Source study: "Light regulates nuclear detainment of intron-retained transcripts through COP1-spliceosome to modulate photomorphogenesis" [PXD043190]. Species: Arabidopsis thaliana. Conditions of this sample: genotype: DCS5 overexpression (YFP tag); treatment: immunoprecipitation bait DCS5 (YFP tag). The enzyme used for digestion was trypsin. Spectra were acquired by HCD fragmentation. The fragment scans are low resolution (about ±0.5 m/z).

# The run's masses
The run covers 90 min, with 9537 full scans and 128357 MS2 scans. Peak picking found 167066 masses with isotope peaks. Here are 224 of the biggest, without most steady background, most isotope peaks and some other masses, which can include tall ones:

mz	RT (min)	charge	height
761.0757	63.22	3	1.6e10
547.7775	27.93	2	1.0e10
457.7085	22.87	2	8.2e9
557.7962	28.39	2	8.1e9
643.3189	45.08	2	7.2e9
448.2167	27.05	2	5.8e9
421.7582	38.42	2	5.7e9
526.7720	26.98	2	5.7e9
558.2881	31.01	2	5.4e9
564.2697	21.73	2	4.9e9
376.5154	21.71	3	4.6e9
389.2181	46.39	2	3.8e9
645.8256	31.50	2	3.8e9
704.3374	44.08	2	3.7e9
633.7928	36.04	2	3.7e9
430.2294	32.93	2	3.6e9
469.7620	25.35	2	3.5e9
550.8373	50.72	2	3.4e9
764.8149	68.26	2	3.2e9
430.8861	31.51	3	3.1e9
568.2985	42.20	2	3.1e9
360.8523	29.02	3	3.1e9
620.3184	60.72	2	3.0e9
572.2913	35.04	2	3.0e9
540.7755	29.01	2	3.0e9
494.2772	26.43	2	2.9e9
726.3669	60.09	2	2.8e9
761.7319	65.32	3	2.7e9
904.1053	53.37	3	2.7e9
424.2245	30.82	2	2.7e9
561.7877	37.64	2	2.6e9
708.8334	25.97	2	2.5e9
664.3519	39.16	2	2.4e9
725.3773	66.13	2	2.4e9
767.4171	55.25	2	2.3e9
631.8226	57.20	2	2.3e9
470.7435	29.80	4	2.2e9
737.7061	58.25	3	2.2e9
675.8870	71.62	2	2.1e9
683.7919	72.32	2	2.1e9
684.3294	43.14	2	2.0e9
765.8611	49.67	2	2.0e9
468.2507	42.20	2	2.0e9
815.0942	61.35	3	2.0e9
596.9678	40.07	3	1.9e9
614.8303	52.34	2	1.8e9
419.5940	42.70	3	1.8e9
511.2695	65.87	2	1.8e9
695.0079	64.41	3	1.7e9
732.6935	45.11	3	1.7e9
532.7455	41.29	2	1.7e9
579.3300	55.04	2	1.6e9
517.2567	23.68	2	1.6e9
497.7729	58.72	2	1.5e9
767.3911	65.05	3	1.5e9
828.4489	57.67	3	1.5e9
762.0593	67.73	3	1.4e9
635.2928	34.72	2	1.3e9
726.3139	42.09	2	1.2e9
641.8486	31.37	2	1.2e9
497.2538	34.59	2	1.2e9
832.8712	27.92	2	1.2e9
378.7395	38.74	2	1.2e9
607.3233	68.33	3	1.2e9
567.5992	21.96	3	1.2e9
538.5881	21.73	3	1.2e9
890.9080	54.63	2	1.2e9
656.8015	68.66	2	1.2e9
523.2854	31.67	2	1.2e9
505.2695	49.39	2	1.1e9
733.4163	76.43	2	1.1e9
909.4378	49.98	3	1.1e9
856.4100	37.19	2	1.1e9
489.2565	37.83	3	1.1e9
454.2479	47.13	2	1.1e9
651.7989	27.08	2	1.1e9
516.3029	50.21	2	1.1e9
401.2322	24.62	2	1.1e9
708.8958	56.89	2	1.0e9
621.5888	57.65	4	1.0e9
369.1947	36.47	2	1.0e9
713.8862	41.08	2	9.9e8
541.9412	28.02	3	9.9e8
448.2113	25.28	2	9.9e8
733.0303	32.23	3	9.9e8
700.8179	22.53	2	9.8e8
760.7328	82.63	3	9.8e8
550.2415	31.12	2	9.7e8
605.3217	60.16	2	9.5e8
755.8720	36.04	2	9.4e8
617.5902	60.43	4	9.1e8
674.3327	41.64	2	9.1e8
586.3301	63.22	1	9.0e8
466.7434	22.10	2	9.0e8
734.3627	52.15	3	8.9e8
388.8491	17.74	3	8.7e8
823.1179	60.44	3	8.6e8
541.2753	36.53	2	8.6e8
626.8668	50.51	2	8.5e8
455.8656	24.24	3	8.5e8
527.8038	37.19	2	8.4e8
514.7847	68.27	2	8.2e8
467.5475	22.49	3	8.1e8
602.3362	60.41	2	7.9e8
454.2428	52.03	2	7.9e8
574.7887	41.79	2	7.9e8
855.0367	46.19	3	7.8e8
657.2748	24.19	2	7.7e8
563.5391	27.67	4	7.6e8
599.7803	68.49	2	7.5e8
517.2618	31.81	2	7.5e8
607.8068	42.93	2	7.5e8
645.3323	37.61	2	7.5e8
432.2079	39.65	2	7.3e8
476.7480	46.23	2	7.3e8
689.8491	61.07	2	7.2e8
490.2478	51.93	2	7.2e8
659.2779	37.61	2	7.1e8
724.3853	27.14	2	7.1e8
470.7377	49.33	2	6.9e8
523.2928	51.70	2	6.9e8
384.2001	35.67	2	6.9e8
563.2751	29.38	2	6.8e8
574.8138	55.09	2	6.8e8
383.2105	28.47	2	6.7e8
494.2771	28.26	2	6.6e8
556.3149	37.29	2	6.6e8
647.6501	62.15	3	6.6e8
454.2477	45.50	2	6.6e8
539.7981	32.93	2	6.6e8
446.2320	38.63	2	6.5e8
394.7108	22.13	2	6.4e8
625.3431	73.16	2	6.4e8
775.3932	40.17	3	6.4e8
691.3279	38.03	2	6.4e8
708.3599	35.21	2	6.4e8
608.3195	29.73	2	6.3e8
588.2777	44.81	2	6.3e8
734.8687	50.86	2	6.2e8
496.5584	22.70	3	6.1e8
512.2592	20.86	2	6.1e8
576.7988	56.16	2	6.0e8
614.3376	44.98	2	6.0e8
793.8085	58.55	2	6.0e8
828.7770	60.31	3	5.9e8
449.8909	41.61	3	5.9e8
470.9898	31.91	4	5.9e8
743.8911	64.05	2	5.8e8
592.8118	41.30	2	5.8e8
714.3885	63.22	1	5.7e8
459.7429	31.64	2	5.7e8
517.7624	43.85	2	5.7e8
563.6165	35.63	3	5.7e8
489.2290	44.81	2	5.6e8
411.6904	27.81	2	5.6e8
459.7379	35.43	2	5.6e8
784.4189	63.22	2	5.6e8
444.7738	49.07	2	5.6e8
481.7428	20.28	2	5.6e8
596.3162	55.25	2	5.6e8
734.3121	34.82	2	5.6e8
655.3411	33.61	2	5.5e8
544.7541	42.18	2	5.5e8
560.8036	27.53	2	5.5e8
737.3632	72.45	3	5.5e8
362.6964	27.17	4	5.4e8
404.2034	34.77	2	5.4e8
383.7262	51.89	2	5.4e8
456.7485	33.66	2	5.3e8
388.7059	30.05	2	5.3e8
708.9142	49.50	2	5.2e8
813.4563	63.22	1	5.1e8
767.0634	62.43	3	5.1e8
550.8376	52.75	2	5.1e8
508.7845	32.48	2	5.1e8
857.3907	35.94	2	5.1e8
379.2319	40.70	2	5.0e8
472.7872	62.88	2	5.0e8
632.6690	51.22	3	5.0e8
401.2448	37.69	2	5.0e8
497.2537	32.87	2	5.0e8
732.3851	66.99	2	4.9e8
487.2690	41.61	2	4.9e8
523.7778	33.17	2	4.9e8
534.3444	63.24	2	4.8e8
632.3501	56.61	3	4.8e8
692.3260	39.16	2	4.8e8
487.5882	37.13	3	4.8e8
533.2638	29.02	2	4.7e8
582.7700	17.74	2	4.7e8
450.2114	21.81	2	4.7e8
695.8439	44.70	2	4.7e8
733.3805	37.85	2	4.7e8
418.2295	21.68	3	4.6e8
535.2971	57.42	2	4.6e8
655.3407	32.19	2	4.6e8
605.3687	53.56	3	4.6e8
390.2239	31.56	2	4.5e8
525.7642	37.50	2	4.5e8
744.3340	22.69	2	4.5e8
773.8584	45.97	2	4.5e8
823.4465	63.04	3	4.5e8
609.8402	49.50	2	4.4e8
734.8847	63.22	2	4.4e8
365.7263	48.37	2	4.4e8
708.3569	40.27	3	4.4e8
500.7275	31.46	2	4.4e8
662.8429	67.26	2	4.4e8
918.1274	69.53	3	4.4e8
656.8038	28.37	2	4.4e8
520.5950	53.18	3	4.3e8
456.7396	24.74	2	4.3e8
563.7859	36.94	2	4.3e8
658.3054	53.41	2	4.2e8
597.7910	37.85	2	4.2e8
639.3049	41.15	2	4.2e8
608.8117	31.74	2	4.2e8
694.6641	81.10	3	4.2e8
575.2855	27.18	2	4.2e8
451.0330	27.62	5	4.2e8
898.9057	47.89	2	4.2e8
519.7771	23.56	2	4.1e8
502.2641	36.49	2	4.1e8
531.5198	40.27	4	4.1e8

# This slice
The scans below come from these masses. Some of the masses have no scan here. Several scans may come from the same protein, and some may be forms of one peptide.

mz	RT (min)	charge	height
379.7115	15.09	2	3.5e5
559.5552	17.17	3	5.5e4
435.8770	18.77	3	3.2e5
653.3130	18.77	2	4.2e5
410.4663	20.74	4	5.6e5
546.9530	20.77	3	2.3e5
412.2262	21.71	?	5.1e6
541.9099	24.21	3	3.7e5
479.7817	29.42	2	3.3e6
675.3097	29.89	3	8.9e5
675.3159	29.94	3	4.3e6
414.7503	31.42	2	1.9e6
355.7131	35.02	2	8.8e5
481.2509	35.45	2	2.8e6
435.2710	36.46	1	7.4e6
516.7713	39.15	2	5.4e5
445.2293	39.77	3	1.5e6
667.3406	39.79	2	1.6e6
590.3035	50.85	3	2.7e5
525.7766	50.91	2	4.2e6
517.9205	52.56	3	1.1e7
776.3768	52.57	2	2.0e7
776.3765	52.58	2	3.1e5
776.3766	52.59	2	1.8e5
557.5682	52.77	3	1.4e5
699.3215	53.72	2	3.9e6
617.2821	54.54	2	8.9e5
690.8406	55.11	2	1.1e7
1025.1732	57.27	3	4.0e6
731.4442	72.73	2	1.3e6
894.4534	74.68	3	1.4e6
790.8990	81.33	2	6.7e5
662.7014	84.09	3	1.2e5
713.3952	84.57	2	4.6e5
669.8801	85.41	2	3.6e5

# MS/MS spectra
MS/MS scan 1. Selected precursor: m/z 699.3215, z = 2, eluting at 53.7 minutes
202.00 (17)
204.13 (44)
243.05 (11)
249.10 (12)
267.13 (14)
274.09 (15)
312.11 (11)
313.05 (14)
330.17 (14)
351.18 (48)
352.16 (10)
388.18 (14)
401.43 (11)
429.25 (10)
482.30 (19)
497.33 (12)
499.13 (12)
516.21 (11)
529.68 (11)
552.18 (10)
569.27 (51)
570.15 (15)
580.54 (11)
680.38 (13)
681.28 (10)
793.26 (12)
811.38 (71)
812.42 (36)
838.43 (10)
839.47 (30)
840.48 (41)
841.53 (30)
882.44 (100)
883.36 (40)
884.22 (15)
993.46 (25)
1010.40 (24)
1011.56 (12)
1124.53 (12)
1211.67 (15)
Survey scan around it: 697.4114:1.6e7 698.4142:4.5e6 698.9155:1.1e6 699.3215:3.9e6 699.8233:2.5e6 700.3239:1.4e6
Assignments: 204.13 y2 +GK, 351.18 y3 +F, 482.30 y4 +M, 569.27 y5 +S, 811.38 y7 +LE, 882.44 y8 +A, 1010.40 y9 +Q, 1124.53 y10 +N, 1211.67 y11 +S, 274.09 b3 +GES, 388.18 b4 +N, 516.21 b5 +Q, 552.18 y5-NH3, 680.38 y6-H2O, 993.46 y9-NH3, 499.13 b5-NH3, 352.16 y3 M+1, 570.15 y5 M+1, 812.42 y7 M+1, 883.36 y8 M+1, 1011.56 y9 M+1
Top candidate: GESNQALESMFGK
Reliability: 99%
Source protein: E3 ubiquitin-protein ligase UPL2 (UPL2, Q8H0T4)

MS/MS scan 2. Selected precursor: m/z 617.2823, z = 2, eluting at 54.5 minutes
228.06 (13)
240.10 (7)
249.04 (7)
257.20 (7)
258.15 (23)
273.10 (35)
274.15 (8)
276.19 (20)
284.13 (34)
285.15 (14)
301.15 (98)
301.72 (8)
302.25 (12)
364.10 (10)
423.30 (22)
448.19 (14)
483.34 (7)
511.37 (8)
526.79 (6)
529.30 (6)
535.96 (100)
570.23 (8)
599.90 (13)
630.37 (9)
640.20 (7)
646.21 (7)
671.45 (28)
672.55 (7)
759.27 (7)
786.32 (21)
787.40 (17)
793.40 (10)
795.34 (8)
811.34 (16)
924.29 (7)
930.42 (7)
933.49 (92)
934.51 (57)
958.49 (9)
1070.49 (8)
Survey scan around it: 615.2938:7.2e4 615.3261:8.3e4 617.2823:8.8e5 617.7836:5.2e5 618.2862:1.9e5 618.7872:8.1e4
Assignments: 276.19 y2 +EK, 423.30 y3 +F, 570.23 y4 +F, 671.45 y5 +T, 786.32 y6 +D, 933.49 y7 +F, 1070.49 y8 +H, 535.96 y8^2, 301.15 b2 +YH, 448.19 b3 +F, 811.34 b6 +DTF, 958.49 b7 +F, 258.15 y2-H2O, 526.79 y8-H2O^2, 646.21 b5-H2O, 793.40 b6-H2O, 273.10 a2, 930.42 a7, 672.55 y5 M+1, 934.51 y7 M+1
Top candidate: YHFDTFFEK
Reliability: 99%
Source protein: E3 ubiquitin-protein ligase UPL2 (UPL2, Q8H0T4)

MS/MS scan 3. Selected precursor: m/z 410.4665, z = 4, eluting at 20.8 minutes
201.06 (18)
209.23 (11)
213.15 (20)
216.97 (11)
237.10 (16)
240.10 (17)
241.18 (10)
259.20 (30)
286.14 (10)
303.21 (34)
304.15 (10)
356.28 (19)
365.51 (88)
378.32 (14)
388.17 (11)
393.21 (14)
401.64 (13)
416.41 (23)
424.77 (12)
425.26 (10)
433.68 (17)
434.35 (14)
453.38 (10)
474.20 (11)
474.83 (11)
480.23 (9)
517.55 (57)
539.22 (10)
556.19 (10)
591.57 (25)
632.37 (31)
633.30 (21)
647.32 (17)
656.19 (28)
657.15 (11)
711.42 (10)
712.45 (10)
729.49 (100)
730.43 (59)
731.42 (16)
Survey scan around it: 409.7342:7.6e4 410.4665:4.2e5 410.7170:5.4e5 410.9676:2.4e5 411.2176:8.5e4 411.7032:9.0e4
Assignments: 303.21 y2 +KR, 416.41 y3 +L, 259.20 y4^2 +T, 632.37 y5 +D, 729.49 y6 +P, 433.68 y7^2 +H, 591.57 y10^2 +SEV, 201.06 b2 +AE, 712.45 y6-NH3, 378.32 b7-H2O^2, 365.51 y6^2 or y9^3, 517.55 y4 or y13-H2O^3, 730.43 y6 M+1
Top candidate: AEKESEVHPDTLKR
Reliability: 99%
Source protein: Protein EARLY-RESPONSIVE TO DEHYDRATION 7, chloroplastic (ERD7, O48832)

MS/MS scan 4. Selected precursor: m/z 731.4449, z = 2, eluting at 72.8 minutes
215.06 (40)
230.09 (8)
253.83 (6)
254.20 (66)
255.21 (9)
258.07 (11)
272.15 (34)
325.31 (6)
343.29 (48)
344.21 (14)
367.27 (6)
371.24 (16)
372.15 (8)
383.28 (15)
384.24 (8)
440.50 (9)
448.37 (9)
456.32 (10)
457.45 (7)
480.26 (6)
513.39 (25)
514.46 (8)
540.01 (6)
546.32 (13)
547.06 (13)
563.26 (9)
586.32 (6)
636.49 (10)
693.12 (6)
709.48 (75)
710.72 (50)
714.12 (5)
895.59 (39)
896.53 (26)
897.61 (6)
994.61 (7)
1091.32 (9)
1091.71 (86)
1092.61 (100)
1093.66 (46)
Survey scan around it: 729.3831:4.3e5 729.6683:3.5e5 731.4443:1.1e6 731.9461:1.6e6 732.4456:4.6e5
Assignments: 456.32 y4, 513.39 y5 +G, 709.48 y7 +PV, 895.59 y8 +W, 448.37 y8^2, 994.61 y9 +V, 1091.71 y10 +P, 546.32 y10^2, 215.06 b2 +IT, 272.15 b3 +G, 371.24 b4 +V, 254.20 b3-H2O, 343.29 a4, 514.46 y5 M+1, 896.53 y8 M+1
Top candidate: ITGVPVWPVGPVLK
Reliability: 99%
Source protein: UDP-glycosyltransferase 92A1 (UGT92A1, Q9LXV0)

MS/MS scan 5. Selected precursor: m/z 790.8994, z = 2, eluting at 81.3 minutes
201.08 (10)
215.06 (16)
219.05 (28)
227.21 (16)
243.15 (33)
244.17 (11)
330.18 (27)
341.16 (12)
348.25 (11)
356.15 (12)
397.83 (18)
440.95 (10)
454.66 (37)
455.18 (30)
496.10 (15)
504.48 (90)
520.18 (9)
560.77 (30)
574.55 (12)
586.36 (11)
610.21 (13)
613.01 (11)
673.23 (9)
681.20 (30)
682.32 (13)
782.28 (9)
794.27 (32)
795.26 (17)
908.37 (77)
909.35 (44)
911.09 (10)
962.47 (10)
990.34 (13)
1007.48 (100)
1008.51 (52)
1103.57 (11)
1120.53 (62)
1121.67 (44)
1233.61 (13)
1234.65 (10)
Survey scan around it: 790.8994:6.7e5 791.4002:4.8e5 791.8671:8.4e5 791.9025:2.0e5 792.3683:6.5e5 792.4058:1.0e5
Assignments: 219.05 y2 +SL, 348.25 y3 +E, 610.21 b6, 681.20 b7 +A, 341.16 b7^2, 794.27 b8 +I, 397.83 b8^2, 908.37 b9 +N, 454.66 b9^2, 1007.48 b10 +V, 504.48 b10^2, 1120.53 b11 +I, 560.77 b11^2, 1233.61 b12 +I, 201.08 y2-H2O, 330.18 y3-H2O, 990.34 b10-NH3, 1103.57 b11-NH3, 682.32 b7 M+1, 795.26 b8 M+1, 909.35 b9 M+1, 1008.51 b10 M+1, 1121.67 b11 M+1, 1234.65 b12 M+1
Top candidate: NHGGEDAINVIIESL
Reliability: 99%
Source protein: Uncharacterized protein (AXX17_At3g56830, A0A178VJL9)

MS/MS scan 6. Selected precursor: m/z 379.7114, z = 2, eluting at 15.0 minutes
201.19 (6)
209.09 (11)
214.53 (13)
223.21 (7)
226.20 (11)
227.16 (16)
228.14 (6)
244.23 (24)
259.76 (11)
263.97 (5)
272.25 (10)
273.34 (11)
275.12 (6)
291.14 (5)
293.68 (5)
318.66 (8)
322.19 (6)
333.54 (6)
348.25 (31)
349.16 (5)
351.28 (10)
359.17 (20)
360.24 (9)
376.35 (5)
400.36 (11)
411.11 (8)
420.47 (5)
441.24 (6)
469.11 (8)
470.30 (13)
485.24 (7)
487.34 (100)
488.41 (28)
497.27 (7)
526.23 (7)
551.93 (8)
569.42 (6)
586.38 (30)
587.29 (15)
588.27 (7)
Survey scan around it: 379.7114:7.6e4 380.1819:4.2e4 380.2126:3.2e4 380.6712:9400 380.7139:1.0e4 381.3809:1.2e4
Assignments: 359.17 y3 +SPR, 487.34 y4 +Q, 201.19 b2 +IS, 400.36 b4 +AQ, 244.23 a3, 272.25 y2 or b3, 470.30 b5-NH3 or y4-NH3, 488.41 y4 M+1
Top candidate: ISAQSPR
Reliability: 50%
Next best: SALQSPR - 40%
Different peptides fit this precursor.
Source protein: a variant or close relative of Disease resistance protein RPP8 (RPP8, Q8W4J9), if the peptide is right

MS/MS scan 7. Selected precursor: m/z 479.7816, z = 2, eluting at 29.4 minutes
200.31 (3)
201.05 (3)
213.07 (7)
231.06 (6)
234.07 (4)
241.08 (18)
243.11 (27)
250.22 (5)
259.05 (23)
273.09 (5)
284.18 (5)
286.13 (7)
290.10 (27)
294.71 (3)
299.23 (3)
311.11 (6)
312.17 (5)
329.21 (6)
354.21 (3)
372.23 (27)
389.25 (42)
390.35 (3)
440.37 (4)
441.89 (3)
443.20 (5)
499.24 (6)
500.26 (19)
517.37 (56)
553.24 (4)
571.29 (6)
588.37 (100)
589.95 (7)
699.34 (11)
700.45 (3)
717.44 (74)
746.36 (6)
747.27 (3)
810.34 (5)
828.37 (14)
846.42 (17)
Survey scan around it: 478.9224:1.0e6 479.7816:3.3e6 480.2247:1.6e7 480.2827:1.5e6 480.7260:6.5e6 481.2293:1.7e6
Assignments: 517.37 y5, 588.37 y6 +A, 746.36 y8 +SA, 213.07 b2 +LV, 699.34 b8, 243.11 y2-NH3, 329.21 y3-H2O, 443.20 y4-NH3, 500.26 y5-NH3, 571.29 y6-NH3, 828.37 y9-NH3, 354.21 b4-NH3, 810.34 b9-NH3, 700.45 b8 M+1, 747.27 y8 M+1
Top candidate: LVSAAGLSQI
Reliability: 55%
Next best: LQEQLLSK - 45%
Different peptides fit this precursor.
Source protein: Photosynthetic NDH subunit of subcomplex B 5, chloroplastic (PNSB5, Q9FG89), if the peptide is right

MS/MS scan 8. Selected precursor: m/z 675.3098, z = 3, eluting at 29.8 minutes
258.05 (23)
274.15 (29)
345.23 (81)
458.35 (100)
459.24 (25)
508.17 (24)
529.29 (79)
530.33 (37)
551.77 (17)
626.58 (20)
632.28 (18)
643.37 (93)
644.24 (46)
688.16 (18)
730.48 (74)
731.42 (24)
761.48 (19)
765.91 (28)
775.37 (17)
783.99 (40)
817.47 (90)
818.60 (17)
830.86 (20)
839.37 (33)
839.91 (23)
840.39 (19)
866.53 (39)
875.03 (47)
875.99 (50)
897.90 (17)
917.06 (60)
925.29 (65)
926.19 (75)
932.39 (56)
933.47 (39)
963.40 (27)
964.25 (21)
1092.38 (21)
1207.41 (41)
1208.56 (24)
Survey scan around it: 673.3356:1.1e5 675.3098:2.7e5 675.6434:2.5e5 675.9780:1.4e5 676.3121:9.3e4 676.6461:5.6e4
Assignments: 274.15 y2 +VR, 345.23 y3 +A, 458.35 y4 +L, 529.29 y5 +A, 643.37 y6 +N, 730.48 y7 +S, 817.47 y8 +S, 932.39 y9 +D, 839.37 y15^2, 875.03 y16^2 +A, 761.48 b7, 963.40 b9 +SD, 1092.38 b10 +E, 1207.41 b11 +D, 783.99 b15^2, 875.99 b17^2 +LA, 765.91 y14-H2O^2, 258.05 b3-H2O, 632.28 b6 or y12^2, 830.86 y15-NH3^2 or y15-H2O^2, 925.29 y17^2 or b18^2, 459.24 y4 M+1, 530.33 y5 M+1, 644.24 y6 M+1, 731.42 y7 M+1, 818.60 y8 M+1, 933.47 y9 M+1, 964.25 b9 M+1, 1208.56 b11 M+1
Top candidate: SSTAERESDEDSSNALAVR
Reliability: 99%
Source protein: E3 ubiquitin-protein ligase UPL2 (UPL2, Q8H0T4) (or a close relative)

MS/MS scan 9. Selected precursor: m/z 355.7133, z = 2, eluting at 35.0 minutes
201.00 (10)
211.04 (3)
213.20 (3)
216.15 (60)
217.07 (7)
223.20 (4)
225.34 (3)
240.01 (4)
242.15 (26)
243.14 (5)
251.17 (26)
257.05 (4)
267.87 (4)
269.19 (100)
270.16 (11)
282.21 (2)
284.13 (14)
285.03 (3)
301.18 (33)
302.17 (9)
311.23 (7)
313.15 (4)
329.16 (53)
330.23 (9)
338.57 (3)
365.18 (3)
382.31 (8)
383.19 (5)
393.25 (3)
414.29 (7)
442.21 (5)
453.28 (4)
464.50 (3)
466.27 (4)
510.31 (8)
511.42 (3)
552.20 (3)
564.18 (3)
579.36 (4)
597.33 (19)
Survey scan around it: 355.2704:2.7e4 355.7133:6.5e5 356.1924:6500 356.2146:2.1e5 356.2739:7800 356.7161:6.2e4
Assignments: 269.19 y2 +LH, 382.31 y3 +I, 453.28 y4 +A, 510.31 y5 +G, 597.33 y6 +S, 201.00 b2 +IS, 329.16 b4 +GA, 442.21 b5 +I, 251.17 y2-H2O, 579.36 y6-H2O, 311.23 b4-H2O, 414.29 a5, 511.42 y5 M+1
Top candidate: ISGAILH
Reliability: 99%
Source protein: Protein EARLY-RESPONSIVE TO DEHYDRATION 7, chloroplastic (ERD7, O48832)

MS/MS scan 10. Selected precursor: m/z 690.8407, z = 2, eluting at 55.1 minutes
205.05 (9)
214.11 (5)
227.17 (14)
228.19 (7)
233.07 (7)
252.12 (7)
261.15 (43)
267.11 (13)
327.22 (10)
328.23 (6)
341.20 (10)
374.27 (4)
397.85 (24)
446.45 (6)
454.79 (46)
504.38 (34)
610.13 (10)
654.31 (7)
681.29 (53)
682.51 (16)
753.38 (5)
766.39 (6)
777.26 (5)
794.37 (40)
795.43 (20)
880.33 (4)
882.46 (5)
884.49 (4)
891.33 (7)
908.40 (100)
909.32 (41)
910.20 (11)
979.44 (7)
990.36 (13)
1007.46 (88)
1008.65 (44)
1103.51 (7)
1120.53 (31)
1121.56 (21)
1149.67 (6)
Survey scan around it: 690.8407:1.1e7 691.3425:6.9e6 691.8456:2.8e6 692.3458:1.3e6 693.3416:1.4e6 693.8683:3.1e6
Compared with scan 5, this peptide measures about 200.12 Da lighter. The peaks in common include that scan's b7^2, b8, b8^2, b9, b9^2, b10, b10^2 and b11.
Assignments: 261.15 y2 +IE, 374.27 y3 +I, 252.12 b2 +NH, 610.13 b6, 681.29 b7 +A, 341.20 b7^2, 794.37 b8 +I, 397.85 b8^2, 908.40 b9 +N, 454.79 b9^2, 1007.46 b10 +V, 504.38 b10^2, 1120.53 b11 +I, 753.38 y7-H2O, 777.26 b8-NH3, 891.33 b9-NH3, 990.36 b10-NH3, 1103.51 b11-NH3, 766.39 a8, 880.33 a9, 979.44 a10, 795.43 b8 M+1, 909.32 b9 M+1, 1008.65 b10 M+1, 1121.56 b11 M+1
Top candidate: NHGGEDAINVIIE
Reliability: 99%
Source protein: Uncharacterized protein (AXX17_At3g56830, A0A178VJL9)

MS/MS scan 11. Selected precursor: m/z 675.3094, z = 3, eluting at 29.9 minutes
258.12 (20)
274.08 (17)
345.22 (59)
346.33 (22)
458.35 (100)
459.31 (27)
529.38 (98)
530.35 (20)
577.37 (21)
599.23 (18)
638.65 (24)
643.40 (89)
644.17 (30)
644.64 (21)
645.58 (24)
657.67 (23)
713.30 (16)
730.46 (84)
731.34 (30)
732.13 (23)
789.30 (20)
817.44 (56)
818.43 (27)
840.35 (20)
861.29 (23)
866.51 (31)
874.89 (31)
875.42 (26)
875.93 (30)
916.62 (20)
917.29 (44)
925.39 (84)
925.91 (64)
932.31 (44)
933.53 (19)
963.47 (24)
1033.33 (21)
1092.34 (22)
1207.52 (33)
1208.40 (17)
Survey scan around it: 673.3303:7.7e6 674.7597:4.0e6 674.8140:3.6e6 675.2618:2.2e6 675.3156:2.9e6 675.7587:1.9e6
The same precursor as scan 8 and at about the same time. Shared peaks include scan 8's y2, y3, y4, y5, y6, y7, y8 and y16^2.
Assignments: 274.08 y2 +VR, 345.22 y3 +A, 458.35 y4 +L, 529.38 y5 +A, 643.40 y6 +N, 730.46 y7 +S, 817.44 y8 +S, 874.89 y16^2, 963.47 b9, 1092.34 b10 +E, 1207.52 b11 +D, 840.35 b16^2, 258.12 b3-H2O, 916.62 b18-H2O^2 or y17-H2O^2, 925.39 b18^2 or y17^2, 459.31 y4 M+1, 530.35 y5 M+1, 731.34 y7 M+1, 818.43 y8 M+1, 1208.40 b11 M+1
Top candidate: SSTAERESDEDSSNALAVR
Reliability: 99%
Source protein: E3 ubiquitin-protein ligase UPL2 (UPL2, Q8H0T4) (or a close relative)

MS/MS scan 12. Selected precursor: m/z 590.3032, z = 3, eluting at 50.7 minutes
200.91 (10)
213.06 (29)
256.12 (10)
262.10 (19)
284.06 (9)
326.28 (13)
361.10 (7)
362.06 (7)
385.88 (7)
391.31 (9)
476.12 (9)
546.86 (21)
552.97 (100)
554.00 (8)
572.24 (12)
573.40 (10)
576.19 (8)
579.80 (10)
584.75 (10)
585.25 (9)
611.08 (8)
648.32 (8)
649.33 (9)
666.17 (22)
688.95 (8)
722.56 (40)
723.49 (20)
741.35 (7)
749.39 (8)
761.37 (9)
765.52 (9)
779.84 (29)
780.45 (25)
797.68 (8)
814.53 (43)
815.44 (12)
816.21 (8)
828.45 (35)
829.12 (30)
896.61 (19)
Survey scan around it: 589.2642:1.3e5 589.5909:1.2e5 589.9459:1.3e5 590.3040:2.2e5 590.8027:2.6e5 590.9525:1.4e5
Assignments: 262.10 y2 +DK, 361.10 y3 +V, 476.12 y4 +D, 814.53 y7 +PLK, 579.80 y10^2 +ENT, 666.17 y12^2 +GD, 722.56 y13^2 +L, 779.84 y14^2 +D, 828.45 y15^2 +P, 552.97 y15^3, 326.28 b3 +IPD, 815.44 y7 M+1
Top candidate: IPDLGDENTPLKDVDK
Reliability: 99%
Source protein: a variant or close relative of Uncharacterized protein (AXX17_At5g05610, A0A178UFW7)

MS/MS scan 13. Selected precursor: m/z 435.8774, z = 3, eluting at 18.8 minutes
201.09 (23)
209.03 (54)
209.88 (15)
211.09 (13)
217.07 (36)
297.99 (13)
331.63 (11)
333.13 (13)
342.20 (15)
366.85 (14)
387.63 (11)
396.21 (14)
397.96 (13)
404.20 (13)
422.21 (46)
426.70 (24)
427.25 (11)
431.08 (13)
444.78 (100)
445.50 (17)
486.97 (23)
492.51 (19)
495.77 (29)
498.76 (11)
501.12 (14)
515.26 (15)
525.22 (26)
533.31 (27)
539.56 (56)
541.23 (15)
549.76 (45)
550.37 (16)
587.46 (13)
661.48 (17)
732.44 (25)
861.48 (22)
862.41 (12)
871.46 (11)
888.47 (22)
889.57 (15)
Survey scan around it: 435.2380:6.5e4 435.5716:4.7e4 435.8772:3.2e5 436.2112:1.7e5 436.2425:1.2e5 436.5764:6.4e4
Assignments: 333.13 y3 +GEK, 404.20 y4 +A, 533.31 y5 +E, 661.48 y6 +K, 732.44 y7 +A, 366.85 y7^2, 861.48 y8 +E, 495.77 y9^2 +E, 539.56 y10^2 +S, 515.26 y5-H2O, 422.21 y8-H2O^2, 427.25 b4-H2O, 201.09 a2, 862.41 y8 M+1
Top candidate: EVSEEAKEAGEK
Reliability: 99%
Source protein: Protein EARLY-RESPONSIVE TO DEHYDRATION 7, chloroplastic (ERD7, O48832)

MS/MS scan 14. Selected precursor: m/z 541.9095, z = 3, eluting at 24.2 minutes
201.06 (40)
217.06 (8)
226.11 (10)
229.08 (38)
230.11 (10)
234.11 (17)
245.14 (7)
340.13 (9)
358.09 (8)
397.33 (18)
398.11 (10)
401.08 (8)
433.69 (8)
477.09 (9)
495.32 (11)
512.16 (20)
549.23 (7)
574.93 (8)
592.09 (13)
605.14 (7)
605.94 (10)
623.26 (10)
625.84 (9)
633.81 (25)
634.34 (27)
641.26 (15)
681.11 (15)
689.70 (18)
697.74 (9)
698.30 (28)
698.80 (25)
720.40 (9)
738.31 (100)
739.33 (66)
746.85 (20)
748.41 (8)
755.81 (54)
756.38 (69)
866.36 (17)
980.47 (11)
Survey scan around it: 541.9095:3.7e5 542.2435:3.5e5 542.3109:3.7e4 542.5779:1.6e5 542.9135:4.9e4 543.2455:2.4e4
Assignments: 234.11 y2 +SK, 397.33 y3 +Y, 641.26 y5 +ED, 738.31 y6 +P, 866.36 y7 +K, 433.69 y7^2, 980.47 y8 +N, 633.81 y11^2 +GDN, 698.30 y12^2 +E, 755.81 y13^2 +D, 229.08 b2 +LD, 358.09 b3 +E, 217.06 y2-NH3, 623.26 y5-H2O, 746.85 y13-H2O^2, 340.13 b3-H2O, 201.06 a2, 512.16 y4 or b5-H2O
Top candidate: LDEGDNNKPEDYSK
Reliability: 99%
Source protein: Calcium-dependent protein kinase 5 (CPK5, Q38871)

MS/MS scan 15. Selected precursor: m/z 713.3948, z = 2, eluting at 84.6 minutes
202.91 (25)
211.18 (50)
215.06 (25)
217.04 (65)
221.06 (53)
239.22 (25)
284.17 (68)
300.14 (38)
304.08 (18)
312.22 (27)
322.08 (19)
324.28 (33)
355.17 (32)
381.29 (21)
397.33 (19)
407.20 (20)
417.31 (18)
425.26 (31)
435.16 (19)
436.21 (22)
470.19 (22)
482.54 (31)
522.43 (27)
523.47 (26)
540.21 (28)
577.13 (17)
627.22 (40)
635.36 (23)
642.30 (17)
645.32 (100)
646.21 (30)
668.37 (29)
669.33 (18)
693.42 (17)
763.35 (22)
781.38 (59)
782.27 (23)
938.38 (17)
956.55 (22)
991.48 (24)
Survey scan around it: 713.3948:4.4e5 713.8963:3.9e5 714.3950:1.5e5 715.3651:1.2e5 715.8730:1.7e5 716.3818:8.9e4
Assignments: 221.06 y2 +DS, 322.08 y3 +T, 435.16 y4 +L, 645.32 y6 +PL, 956.55 y9 +PTL, 284.17 b3 +GLL, 355.17 b4 +A, 470.19 b5 +D, 668.37 b7 +PT, 781.38 b8 +L, 991.48 b10 +PL, 304.08 y3-H2O, 763.35 b8-H2O, 646.21 y6 M+1, 782.27 b8 M+1
Top candidate: GLLADPTLPLLTDS
Reliability: 99%
Source protein: Chloroplastic import inner membrane translocase subunit HP30-2 (HP30-2, Q9FLT9)

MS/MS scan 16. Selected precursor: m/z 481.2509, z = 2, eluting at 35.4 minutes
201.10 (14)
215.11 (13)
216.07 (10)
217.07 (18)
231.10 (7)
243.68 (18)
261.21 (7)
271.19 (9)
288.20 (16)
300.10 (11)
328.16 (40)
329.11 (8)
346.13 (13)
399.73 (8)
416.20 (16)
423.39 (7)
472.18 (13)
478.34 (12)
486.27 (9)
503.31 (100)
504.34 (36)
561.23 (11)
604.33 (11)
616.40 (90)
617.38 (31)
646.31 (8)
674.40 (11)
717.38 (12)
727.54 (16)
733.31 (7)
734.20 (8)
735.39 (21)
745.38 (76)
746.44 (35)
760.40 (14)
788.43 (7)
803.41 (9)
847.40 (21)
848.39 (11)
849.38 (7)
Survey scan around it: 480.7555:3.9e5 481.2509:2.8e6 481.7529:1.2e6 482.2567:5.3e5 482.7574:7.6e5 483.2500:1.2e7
Assignments: 288.20 y2 +LR, 416.20 y3 +Q, 503.31 y4 +S, 616.40 y5 +I, 745.38 y6 +E, 217.07 b2 +DT, 346.13 b3 +E, 674.40 b6 +ISQ, 271.19 y2-NH3, 486.27 y4-NH3, 328.16 b3-H2O, 646.31 a6, 472.18 p-H2O^2, 504.34 y4 M+1, 617.38 y5 M+1, 746.44 y6 M+1
Top candidate: DTEISQLR
Reliability: 99%
Source protein: E3 ubiquitin-protein ligase UPL2 (UPL2, Q8H0T4) (or a close relative)

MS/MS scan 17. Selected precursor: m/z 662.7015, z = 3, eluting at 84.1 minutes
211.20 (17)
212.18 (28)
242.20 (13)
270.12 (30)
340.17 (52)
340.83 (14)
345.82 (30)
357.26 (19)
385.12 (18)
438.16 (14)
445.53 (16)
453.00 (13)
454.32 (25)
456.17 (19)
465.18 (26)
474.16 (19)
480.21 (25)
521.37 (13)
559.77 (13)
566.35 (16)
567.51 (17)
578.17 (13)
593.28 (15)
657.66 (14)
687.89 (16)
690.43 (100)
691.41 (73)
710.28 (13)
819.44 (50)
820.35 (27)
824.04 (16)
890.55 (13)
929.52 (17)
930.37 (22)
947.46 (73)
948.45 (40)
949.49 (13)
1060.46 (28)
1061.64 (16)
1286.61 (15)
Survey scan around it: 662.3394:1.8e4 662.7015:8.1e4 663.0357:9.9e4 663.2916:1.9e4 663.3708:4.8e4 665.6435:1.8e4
Assignments: 480.21 y4, 593.28 y5 +L, 690.43 y6 +P, 345.82 y6^2, 819.44 y7 +E, 947.46 y8 +Q, 1060.46 y9 +I, 474.16 b5, 929.52 y8-H2O, 930.37 y8-NH3, 270.12 b3-H2O, 357.26 b4-H2O, 456.17 b5-H2O, 824.04 b16-H2O^2, 820.35 y7 M+1, 948.45 y8 M+1, 1061.64 y9 M+1
Top candidate: SVTSVPLELIQEPLASFR
Reliability: 90%
Source protein: E3 ubiquitin-protein ligase UPL2 (UPL2, Q8H0T4)

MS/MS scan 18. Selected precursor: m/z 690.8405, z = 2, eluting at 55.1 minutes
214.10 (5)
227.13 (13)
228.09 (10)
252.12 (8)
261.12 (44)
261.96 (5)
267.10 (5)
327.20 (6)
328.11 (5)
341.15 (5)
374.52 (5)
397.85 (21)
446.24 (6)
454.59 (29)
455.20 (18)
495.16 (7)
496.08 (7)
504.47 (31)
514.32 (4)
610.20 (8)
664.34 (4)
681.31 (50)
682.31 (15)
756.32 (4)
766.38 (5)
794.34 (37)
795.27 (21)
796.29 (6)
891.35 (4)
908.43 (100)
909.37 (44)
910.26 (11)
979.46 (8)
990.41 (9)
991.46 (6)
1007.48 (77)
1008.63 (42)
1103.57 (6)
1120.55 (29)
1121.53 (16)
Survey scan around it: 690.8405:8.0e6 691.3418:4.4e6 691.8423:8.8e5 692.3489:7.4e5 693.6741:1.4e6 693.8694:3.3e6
Same precursor as scan 10 and at about the same time. Shared peaks include scan 10's b7^2, b8, b8^2, b9, b10, b10^2, b11 and y2.
Assignments: 261.12 y2 +IE, 252.12 b2 +NH, 495.16 b5 +GGE, 610.20 b6 +D, 681.31 b7 +A, 341.15 b7^2, 794.34 b8 +I, 397.85 b8^2, 908.43 b9 +N, 1007.48 b10 +V, 504.47 b10^2, 1120.55 b11 +I, 664.34 b7-NH3, 891.35 b9-NH3, 990.41 b10-NH3, 1103.57 b11-NH3, 766.38 a8, 979.46 a10, 682.31 b7 M+1, 795.27 b8 M+1, 909.37 b9 M+1, 991.46 b10-NH3 M+1, 1008.63 b10 M+1, 1121.53 b11 M+1
Top candidate: NHGGEDAINVIIE
Reliability: 99%
Source protein: Uncharacterized protein (AXX17_At3g56830, A0A178VJL9)

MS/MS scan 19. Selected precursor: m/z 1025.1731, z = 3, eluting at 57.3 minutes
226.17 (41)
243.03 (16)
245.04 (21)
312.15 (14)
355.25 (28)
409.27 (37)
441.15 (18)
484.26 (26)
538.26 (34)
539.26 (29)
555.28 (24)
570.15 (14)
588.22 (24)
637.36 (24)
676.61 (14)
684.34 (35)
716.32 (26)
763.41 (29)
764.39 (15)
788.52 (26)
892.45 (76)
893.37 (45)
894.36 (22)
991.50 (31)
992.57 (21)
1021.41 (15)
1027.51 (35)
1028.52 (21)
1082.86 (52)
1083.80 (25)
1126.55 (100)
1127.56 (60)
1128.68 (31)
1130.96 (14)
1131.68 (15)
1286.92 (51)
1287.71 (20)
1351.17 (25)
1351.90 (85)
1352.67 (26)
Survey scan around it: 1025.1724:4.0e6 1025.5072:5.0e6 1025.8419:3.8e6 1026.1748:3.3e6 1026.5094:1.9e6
Assignments: 243.03 b2 +LE, 588.22 b5 +DTE, 1027.51 b9, 1126.55 b10 +V, 676.61 b12^2 +PQ, 1082.86 b19^2, 1286.92 b23^2, 1351.17 b24^2 +E, 355.25 y4-H2O, 484.26 y5-H2O, 892.45 y9-H2O, 1021.41 y10-H2O, 788.52 y15-H2O^2, 441.15 b4-H2O, 570.15 b5-H2O, 716.32 y7 or b6, 1130.96 y21^2 or b20^2, 893.37 y9-H2O M+1, 1028.52 b9 M+1, 1127.56 b10 M+1
Top candidate: LEDTEKPVDVPQEEAEPKEPPVDEVIAA
Reliability: 90%
Source protein: E3 ubiquitin-protein ligase UPL2 (UPL2, Q8H0T4) (or a close relative)

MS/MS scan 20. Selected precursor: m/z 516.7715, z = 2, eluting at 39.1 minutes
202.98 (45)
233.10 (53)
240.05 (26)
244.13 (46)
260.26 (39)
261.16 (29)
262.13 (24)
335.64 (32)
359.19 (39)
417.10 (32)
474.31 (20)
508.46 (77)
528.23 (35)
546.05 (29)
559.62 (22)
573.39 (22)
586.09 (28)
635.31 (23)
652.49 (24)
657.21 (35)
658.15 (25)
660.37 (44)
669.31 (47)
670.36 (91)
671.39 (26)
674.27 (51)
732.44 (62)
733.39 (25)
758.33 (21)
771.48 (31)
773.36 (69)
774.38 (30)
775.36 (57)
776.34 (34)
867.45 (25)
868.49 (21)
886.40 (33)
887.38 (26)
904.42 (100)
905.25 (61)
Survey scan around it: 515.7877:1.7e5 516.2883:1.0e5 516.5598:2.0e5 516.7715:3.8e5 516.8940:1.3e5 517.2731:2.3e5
Assignments: 260.26 y2 +IK, 359.19 y3 +V, 474.31 y4 +D, 660.37 y5 +W, 775.36 y6 +D, 904.42 y7 +E, 674.27 b5, 773.36 b6 +V, 886.40 b7 +I, 758.33 y6-NH3, 240.05 b2-H2O, 774.38 b6 M+1, 776.34 y6 M+1, 905.25 y7 M+1
Top candidate: KEDWDVIK
Reliability: 99%
Source protein: Disease resistance protein RPP8 (RPP8, Q8W4J9)

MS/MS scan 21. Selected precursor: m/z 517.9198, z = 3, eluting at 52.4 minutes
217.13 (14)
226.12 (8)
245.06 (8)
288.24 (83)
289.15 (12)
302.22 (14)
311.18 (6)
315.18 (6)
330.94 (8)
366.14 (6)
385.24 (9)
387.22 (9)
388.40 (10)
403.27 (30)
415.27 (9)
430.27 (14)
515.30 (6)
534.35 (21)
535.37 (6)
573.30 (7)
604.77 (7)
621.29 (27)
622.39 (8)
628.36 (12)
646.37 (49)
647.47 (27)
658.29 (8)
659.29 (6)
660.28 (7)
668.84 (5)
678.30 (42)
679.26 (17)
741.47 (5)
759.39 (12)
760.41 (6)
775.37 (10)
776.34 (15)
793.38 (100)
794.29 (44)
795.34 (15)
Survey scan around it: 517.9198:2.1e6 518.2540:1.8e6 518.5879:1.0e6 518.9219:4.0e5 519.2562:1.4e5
Assignments: 288.24 y2 +LR, 387.22 y3 +V, 534.35 y4 +M[+15.9949], 621.29 y5 +S, 311.18 y5^2, 793.38 y7 +TA, 430.27 b4, 660.28 b6 +DD, 330.94 b6^2, 759.39 b7 +V, 388.40 y7-H2O^2, 315.18 a3, 535.37 y4 M+1, 622.39 y5 M+1, 760.41 b7 M+1, 794.29 y7 M+1
Top candidate: GERSDDVTASM[+15.9949]VLR
Reliability: 99%
Source protein: Serine/threonine-protein kinase WNK8 (WNK8, Q944Q0)

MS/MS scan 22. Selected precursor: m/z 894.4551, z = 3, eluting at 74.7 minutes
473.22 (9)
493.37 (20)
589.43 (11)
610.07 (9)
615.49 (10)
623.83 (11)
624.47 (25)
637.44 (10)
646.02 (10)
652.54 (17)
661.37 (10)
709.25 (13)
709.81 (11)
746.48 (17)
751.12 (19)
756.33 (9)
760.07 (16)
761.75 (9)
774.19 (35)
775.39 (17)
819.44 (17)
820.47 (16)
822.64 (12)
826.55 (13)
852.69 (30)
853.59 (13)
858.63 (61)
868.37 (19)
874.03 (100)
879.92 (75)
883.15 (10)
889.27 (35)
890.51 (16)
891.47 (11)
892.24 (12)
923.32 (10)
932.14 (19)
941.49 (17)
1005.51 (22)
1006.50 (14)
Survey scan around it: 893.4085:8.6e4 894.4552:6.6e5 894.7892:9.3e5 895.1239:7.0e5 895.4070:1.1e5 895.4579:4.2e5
Assignments: -
Top candidate: no peptide assigned

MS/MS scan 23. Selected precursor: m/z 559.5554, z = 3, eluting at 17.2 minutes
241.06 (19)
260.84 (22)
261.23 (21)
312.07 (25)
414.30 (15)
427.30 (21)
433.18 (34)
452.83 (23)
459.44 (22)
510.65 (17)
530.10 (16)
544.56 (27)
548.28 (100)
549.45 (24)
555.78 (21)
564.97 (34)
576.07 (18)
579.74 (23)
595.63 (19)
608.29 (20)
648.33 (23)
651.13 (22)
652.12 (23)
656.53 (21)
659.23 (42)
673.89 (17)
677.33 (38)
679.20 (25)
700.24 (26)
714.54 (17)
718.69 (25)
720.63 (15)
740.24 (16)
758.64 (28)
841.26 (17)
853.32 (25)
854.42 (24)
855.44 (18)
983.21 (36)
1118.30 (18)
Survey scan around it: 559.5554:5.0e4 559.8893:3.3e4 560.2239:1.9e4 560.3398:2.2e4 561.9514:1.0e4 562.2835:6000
Assignments: 261.23 y3 +GGK, 433.18 y5 +GD, 548.28 y6 +D, 677.33 y7 +E, 564.97 b10^2, 427.30 b8-H2O^2, 549.45 y6 M+1
Top candidate: EISHDSSDEEDGDGGK
Reliability: 90%
Source protein: Protein EARLY-RESPONSIVE TO DEHYDRATION 7, chloroplastic (ERD7, O48832)

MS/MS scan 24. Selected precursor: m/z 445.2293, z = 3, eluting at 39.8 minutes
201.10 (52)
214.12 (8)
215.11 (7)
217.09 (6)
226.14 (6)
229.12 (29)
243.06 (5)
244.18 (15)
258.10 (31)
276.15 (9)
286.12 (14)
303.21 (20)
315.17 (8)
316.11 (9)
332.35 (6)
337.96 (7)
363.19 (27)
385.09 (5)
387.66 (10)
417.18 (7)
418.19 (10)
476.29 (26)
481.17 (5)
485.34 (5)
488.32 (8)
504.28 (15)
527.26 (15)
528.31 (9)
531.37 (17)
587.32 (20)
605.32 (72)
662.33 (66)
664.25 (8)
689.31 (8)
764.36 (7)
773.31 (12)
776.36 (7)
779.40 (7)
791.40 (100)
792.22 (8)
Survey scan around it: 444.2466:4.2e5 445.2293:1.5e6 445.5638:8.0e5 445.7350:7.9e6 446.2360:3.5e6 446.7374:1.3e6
Assignments: 244.18 y2 +PK, 315.17 y3 +A, 527.26 y5 +PD, 664.25 y6 +H, 779.40 y7 +D, 504.28 y9^2 +DL, 214.12 b2 +NV, 226.14 y2-H2O
Top candidate: NVIDLDHPDAPK
Reliability: 90%
Source protein: E3 ubiquitin-protein ligase UPL2 (UPL2, Q8H0T4)

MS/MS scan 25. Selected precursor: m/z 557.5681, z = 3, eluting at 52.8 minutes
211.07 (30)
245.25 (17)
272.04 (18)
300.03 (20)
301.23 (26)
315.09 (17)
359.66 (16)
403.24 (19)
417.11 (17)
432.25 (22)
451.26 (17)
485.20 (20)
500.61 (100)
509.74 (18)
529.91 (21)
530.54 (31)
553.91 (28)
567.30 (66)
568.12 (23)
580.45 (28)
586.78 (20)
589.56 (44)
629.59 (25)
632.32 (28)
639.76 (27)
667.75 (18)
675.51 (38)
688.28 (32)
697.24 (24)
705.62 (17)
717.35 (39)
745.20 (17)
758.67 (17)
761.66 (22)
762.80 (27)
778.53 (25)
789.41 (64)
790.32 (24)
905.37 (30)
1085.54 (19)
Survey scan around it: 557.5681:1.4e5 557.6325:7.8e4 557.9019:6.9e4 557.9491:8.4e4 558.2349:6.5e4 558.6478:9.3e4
Assignments: 451.26 y3 +FER, 580.45 y4 +E, 717.35 y5 +H, 509.74 y8^2 +GPF, 567.30 y9^2 +D, 705.62 y11^2 +FE, 762.80 y12^2 +N, 675.51 b11-H2O^2
Top candidate: M[+15.9949]NFEDGPFHEFER
Reliability: 99%
Source protein: DUF309 domain-containing protein (At2g41120, A0A178VWN8)

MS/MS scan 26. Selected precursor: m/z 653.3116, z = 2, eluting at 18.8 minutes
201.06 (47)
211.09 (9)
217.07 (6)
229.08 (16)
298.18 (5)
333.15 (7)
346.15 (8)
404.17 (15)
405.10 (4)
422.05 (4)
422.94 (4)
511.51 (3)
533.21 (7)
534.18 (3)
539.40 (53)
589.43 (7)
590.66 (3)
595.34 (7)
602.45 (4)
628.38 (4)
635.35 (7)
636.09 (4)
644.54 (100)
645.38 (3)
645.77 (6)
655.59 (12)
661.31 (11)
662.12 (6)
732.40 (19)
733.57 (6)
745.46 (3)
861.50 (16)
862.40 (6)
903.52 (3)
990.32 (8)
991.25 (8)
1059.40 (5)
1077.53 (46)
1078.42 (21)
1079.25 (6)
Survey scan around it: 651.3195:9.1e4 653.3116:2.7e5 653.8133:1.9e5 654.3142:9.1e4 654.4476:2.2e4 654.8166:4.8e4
Same neutral mass as scan 13, in a different charge state and at about the same time. The peaks in common include that scan's y3, y4, y5, y6, y7, y8 and y10^2.
Assignments: 333.15 y3 +GEK, 404.17 y4 +A, 533.21 y5 +E, 661.31 y6 +K, 732.40 y7 +A, 861.50 y8 +E, 990.32 y9 +E, 1077.53 y10 +S, 539.40 y10^2, 229.08 b2 +EV, 1059.40 y10-H2O, 211.09 b2-H2O, 298.18 b3-H2O, 201.06 a2, 644.54 p-H2O^2, 405.10 y4 M+1, 534.18 y5 M+1, 662.12 y6 M+1, 733.57 y7 M+1, 862.40 y8 M+1, 1078.42 y10 M+1
Top candidate: EVSEEAKEAGEK
Reliability: 99%
Source protein: Protein EARLY-RESPONSIVE TO DEHYDRATION 7, chloroplastic (ERD7, O48832)

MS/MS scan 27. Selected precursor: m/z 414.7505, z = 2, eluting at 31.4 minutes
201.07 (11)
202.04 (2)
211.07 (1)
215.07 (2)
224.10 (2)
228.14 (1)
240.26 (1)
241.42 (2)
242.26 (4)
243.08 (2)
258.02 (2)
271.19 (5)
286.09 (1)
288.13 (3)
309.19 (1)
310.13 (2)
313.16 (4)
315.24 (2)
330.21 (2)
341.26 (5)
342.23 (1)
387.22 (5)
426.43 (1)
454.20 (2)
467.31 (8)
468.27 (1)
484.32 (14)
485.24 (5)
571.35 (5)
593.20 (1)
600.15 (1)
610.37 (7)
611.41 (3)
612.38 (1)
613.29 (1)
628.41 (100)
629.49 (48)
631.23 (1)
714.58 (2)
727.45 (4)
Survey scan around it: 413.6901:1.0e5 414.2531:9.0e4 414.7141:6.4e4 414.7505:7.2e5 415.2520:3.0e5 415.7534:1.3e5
Assignments: 288.13 y2 +IR, 387.22 y3 +V, 484.32 y4 +P, 571.35 y5 +S, 628.41 y6 +G, 727.45 y7 +V, 201.07 b2 +TV, 258.02 b3 +G, 271.19 y2-NH3, 467.31 y4-NH3, 610.37 y6-H2O, 468.27 y4-NH3 M+1, 485.24 y4 M+1, 629.49 y6 M+1
Top candidate: TVGSPVIR
Reliability: 99%
Source protein: E3 ubiquitin-protein ligase UPL2 (UPL2, Q8H0T4)

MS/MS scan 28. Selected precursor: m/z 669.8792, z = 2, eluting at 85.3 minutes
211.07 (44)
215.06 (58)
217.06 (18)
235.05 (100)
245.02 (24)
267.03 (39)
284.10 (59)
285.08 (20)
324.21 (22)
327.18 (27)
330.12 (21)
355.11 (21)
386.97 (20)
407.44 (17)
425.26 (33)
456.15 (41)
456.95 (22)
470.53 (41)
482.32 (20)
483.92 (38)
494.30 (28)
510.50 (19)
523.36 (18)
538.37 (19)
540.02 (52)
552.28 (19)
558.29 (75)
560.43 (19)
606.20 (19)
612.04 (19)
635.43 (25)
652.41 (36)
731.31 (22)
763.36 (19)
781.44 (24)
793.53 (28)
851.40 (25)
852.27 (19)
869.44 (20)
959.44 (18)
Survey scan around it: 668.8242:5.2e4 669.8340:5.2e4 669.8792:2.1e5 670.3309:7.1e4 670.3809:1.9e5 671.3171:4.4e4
Compared with scan 15, this peptide measures about 87.03 Da lighter. Recurring here: scan 15's b3, b4 and b8. Shifted by that mass: scan 15's y3 to 235.05 (y2 here), y6 to 558.29 (y5 here), y9 to 869.44 (y8 here).
Assignments: 235.05 y2 +TD, 558.29 y5 +PLL, 869.44 y8 +PTL, 284.10 b3 +GLL, 355.11 b4 +A, 781.44 b8, 217.06 y2-H2O, 330.12 y3-H2O, 763.36 b8-H2O, 327.18 a4
Top candidate: GLLADPTLPLLTD
Reliability: 60%
Source protein: Chloroplastic import inner membrane translocase subunit HP30-2 (HP30-2, Q9FLT9), if the peptide is right

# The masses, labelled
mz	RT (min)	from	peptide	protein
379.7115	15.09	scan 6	ISAQSPR (only a guess)	a variant or close relative of RPP8, if the peptide is right
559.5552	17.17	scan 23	EISHDSSDEEDGDGGK	ERD7
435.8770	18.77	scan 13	EVSEEAKEAGEK	ERD7
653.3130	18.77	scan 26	EVSEEAKEAGEK	ERD7
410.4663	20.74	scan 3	AEKESEVHPDTLKR	ERD7
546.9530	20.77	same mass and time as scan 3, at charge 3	AEKESEVHPDTLKR	ERD7
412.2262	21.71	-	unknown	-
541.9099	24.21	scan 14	LDEGDNNKPEDYSK	CPK5
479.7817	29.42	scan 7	LVSAAGLSQI (uncertain)	PNSB5, if the peptide is right
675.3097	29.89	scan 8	SSTAERESDEDSSNALAVR	UPL2 (or a close relative)
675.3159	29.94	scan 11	SSTAERESDEDSSNALAVR	UPL2 (or a close relative)
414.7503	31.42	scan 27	TVGSPVIR	UPL2
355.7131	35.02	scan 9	ISGAILH	ERD7
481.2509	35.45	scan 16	DTEISQLR	UPL2 (or a close relative)
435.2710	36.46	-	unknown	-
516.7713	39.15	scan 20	KEDWDVIK	RPP8
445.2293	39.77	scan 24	NVIDLDHPDAPK	UPL2
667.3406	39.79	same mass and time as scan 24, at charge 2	NVIDLDHPDAPK	UPL2
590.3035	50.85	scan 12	IPDLGDENTPLKDVDK	a variant or close relative of Uncharacterized protein (A0A178UFW7)
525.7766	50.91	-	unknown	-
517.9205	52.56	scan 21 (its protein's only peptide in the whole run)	GERSDDVTASM[+15.9949]VLR	WNK8 (rests on one peptide)
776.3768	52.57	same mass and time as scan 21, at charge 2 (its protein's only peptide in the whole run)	GERSDDVTASM[+15.9949]VLR	WNK8 (rests on one peptide)
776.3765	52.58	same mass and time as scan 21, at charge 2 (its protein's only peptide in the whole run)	GERSDDVTASM[+15.9949]VLR	WNK8 (rests on one peptide)
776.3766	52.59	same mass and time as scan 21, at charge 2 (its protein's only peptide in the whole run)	GERSDDVTASM[+15.9949]VLR	WNK8 (rests on one peptide)
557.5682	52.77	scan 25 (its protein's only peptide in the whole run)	M[+15.9949]NFEDGPFHEFER	DUF309 domain-containing protein (A0A178VWN8) (rests on one peptide)
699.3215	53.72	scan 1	GESNQALESMFGK	UPL2
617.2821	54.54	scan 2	YHFDTFFEK	UPL2
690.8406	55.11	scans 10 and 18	NHGGEDAINVIIE	Uncharacterized protein (A0A178VJL9)
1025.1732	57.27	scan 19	LEDTEKPVDVPQEEAEPKEPPVDEVIAA	UPL2 (or a close relative)
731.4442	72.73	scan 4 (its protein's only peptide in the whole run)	ITGVPVWPVGPVLK	UGT92A1 (rests on one peptide)
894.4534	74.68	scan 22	unknown	-
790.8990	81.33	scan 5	NHGGEDAINVIIESL	Uncharacterized protein (A0A178VJL9)
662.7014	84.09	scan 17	SVTSVPLELIQEPLASFR	UPL2
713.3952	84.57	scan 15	GLLADPTLPLLTDS	HP30-2
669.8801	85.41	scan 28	GLLADPTLPLLTD (uncertain)	HP30-2, if the peptide is right

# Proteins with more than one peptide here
- Scans 1, 2, 8, 11, 16, 17, 19, 24 and 27: 8 peptides of E3 ubiquitin-protein ligase UPL2 (UPL2, Q8H0T4). These scans cover residues 21-38, 54-62, 901-919, 1340-1367, 1530-1542, 1829-1836, 1974-1985 and 3556-3563 of its 3658 residues. 3 of the peptides could also come from a close relative.
- Scans 3, 9, 13, 23 and 26: 4 peptides of Protein EARLY-RESPONSIVE TO DEHYDRATION 7, chloroplastic (ERD7, O48832). These scans cover residues 75-81, 145-160, 198-209 and 294-307 of its 452 residues.
- Scans 5, 10 and 18: 2 peptides of Uncharacterized protein (AXX17_At3g56830, A0A178VJL9). These scans cover residues 239-253 of its 347 residues.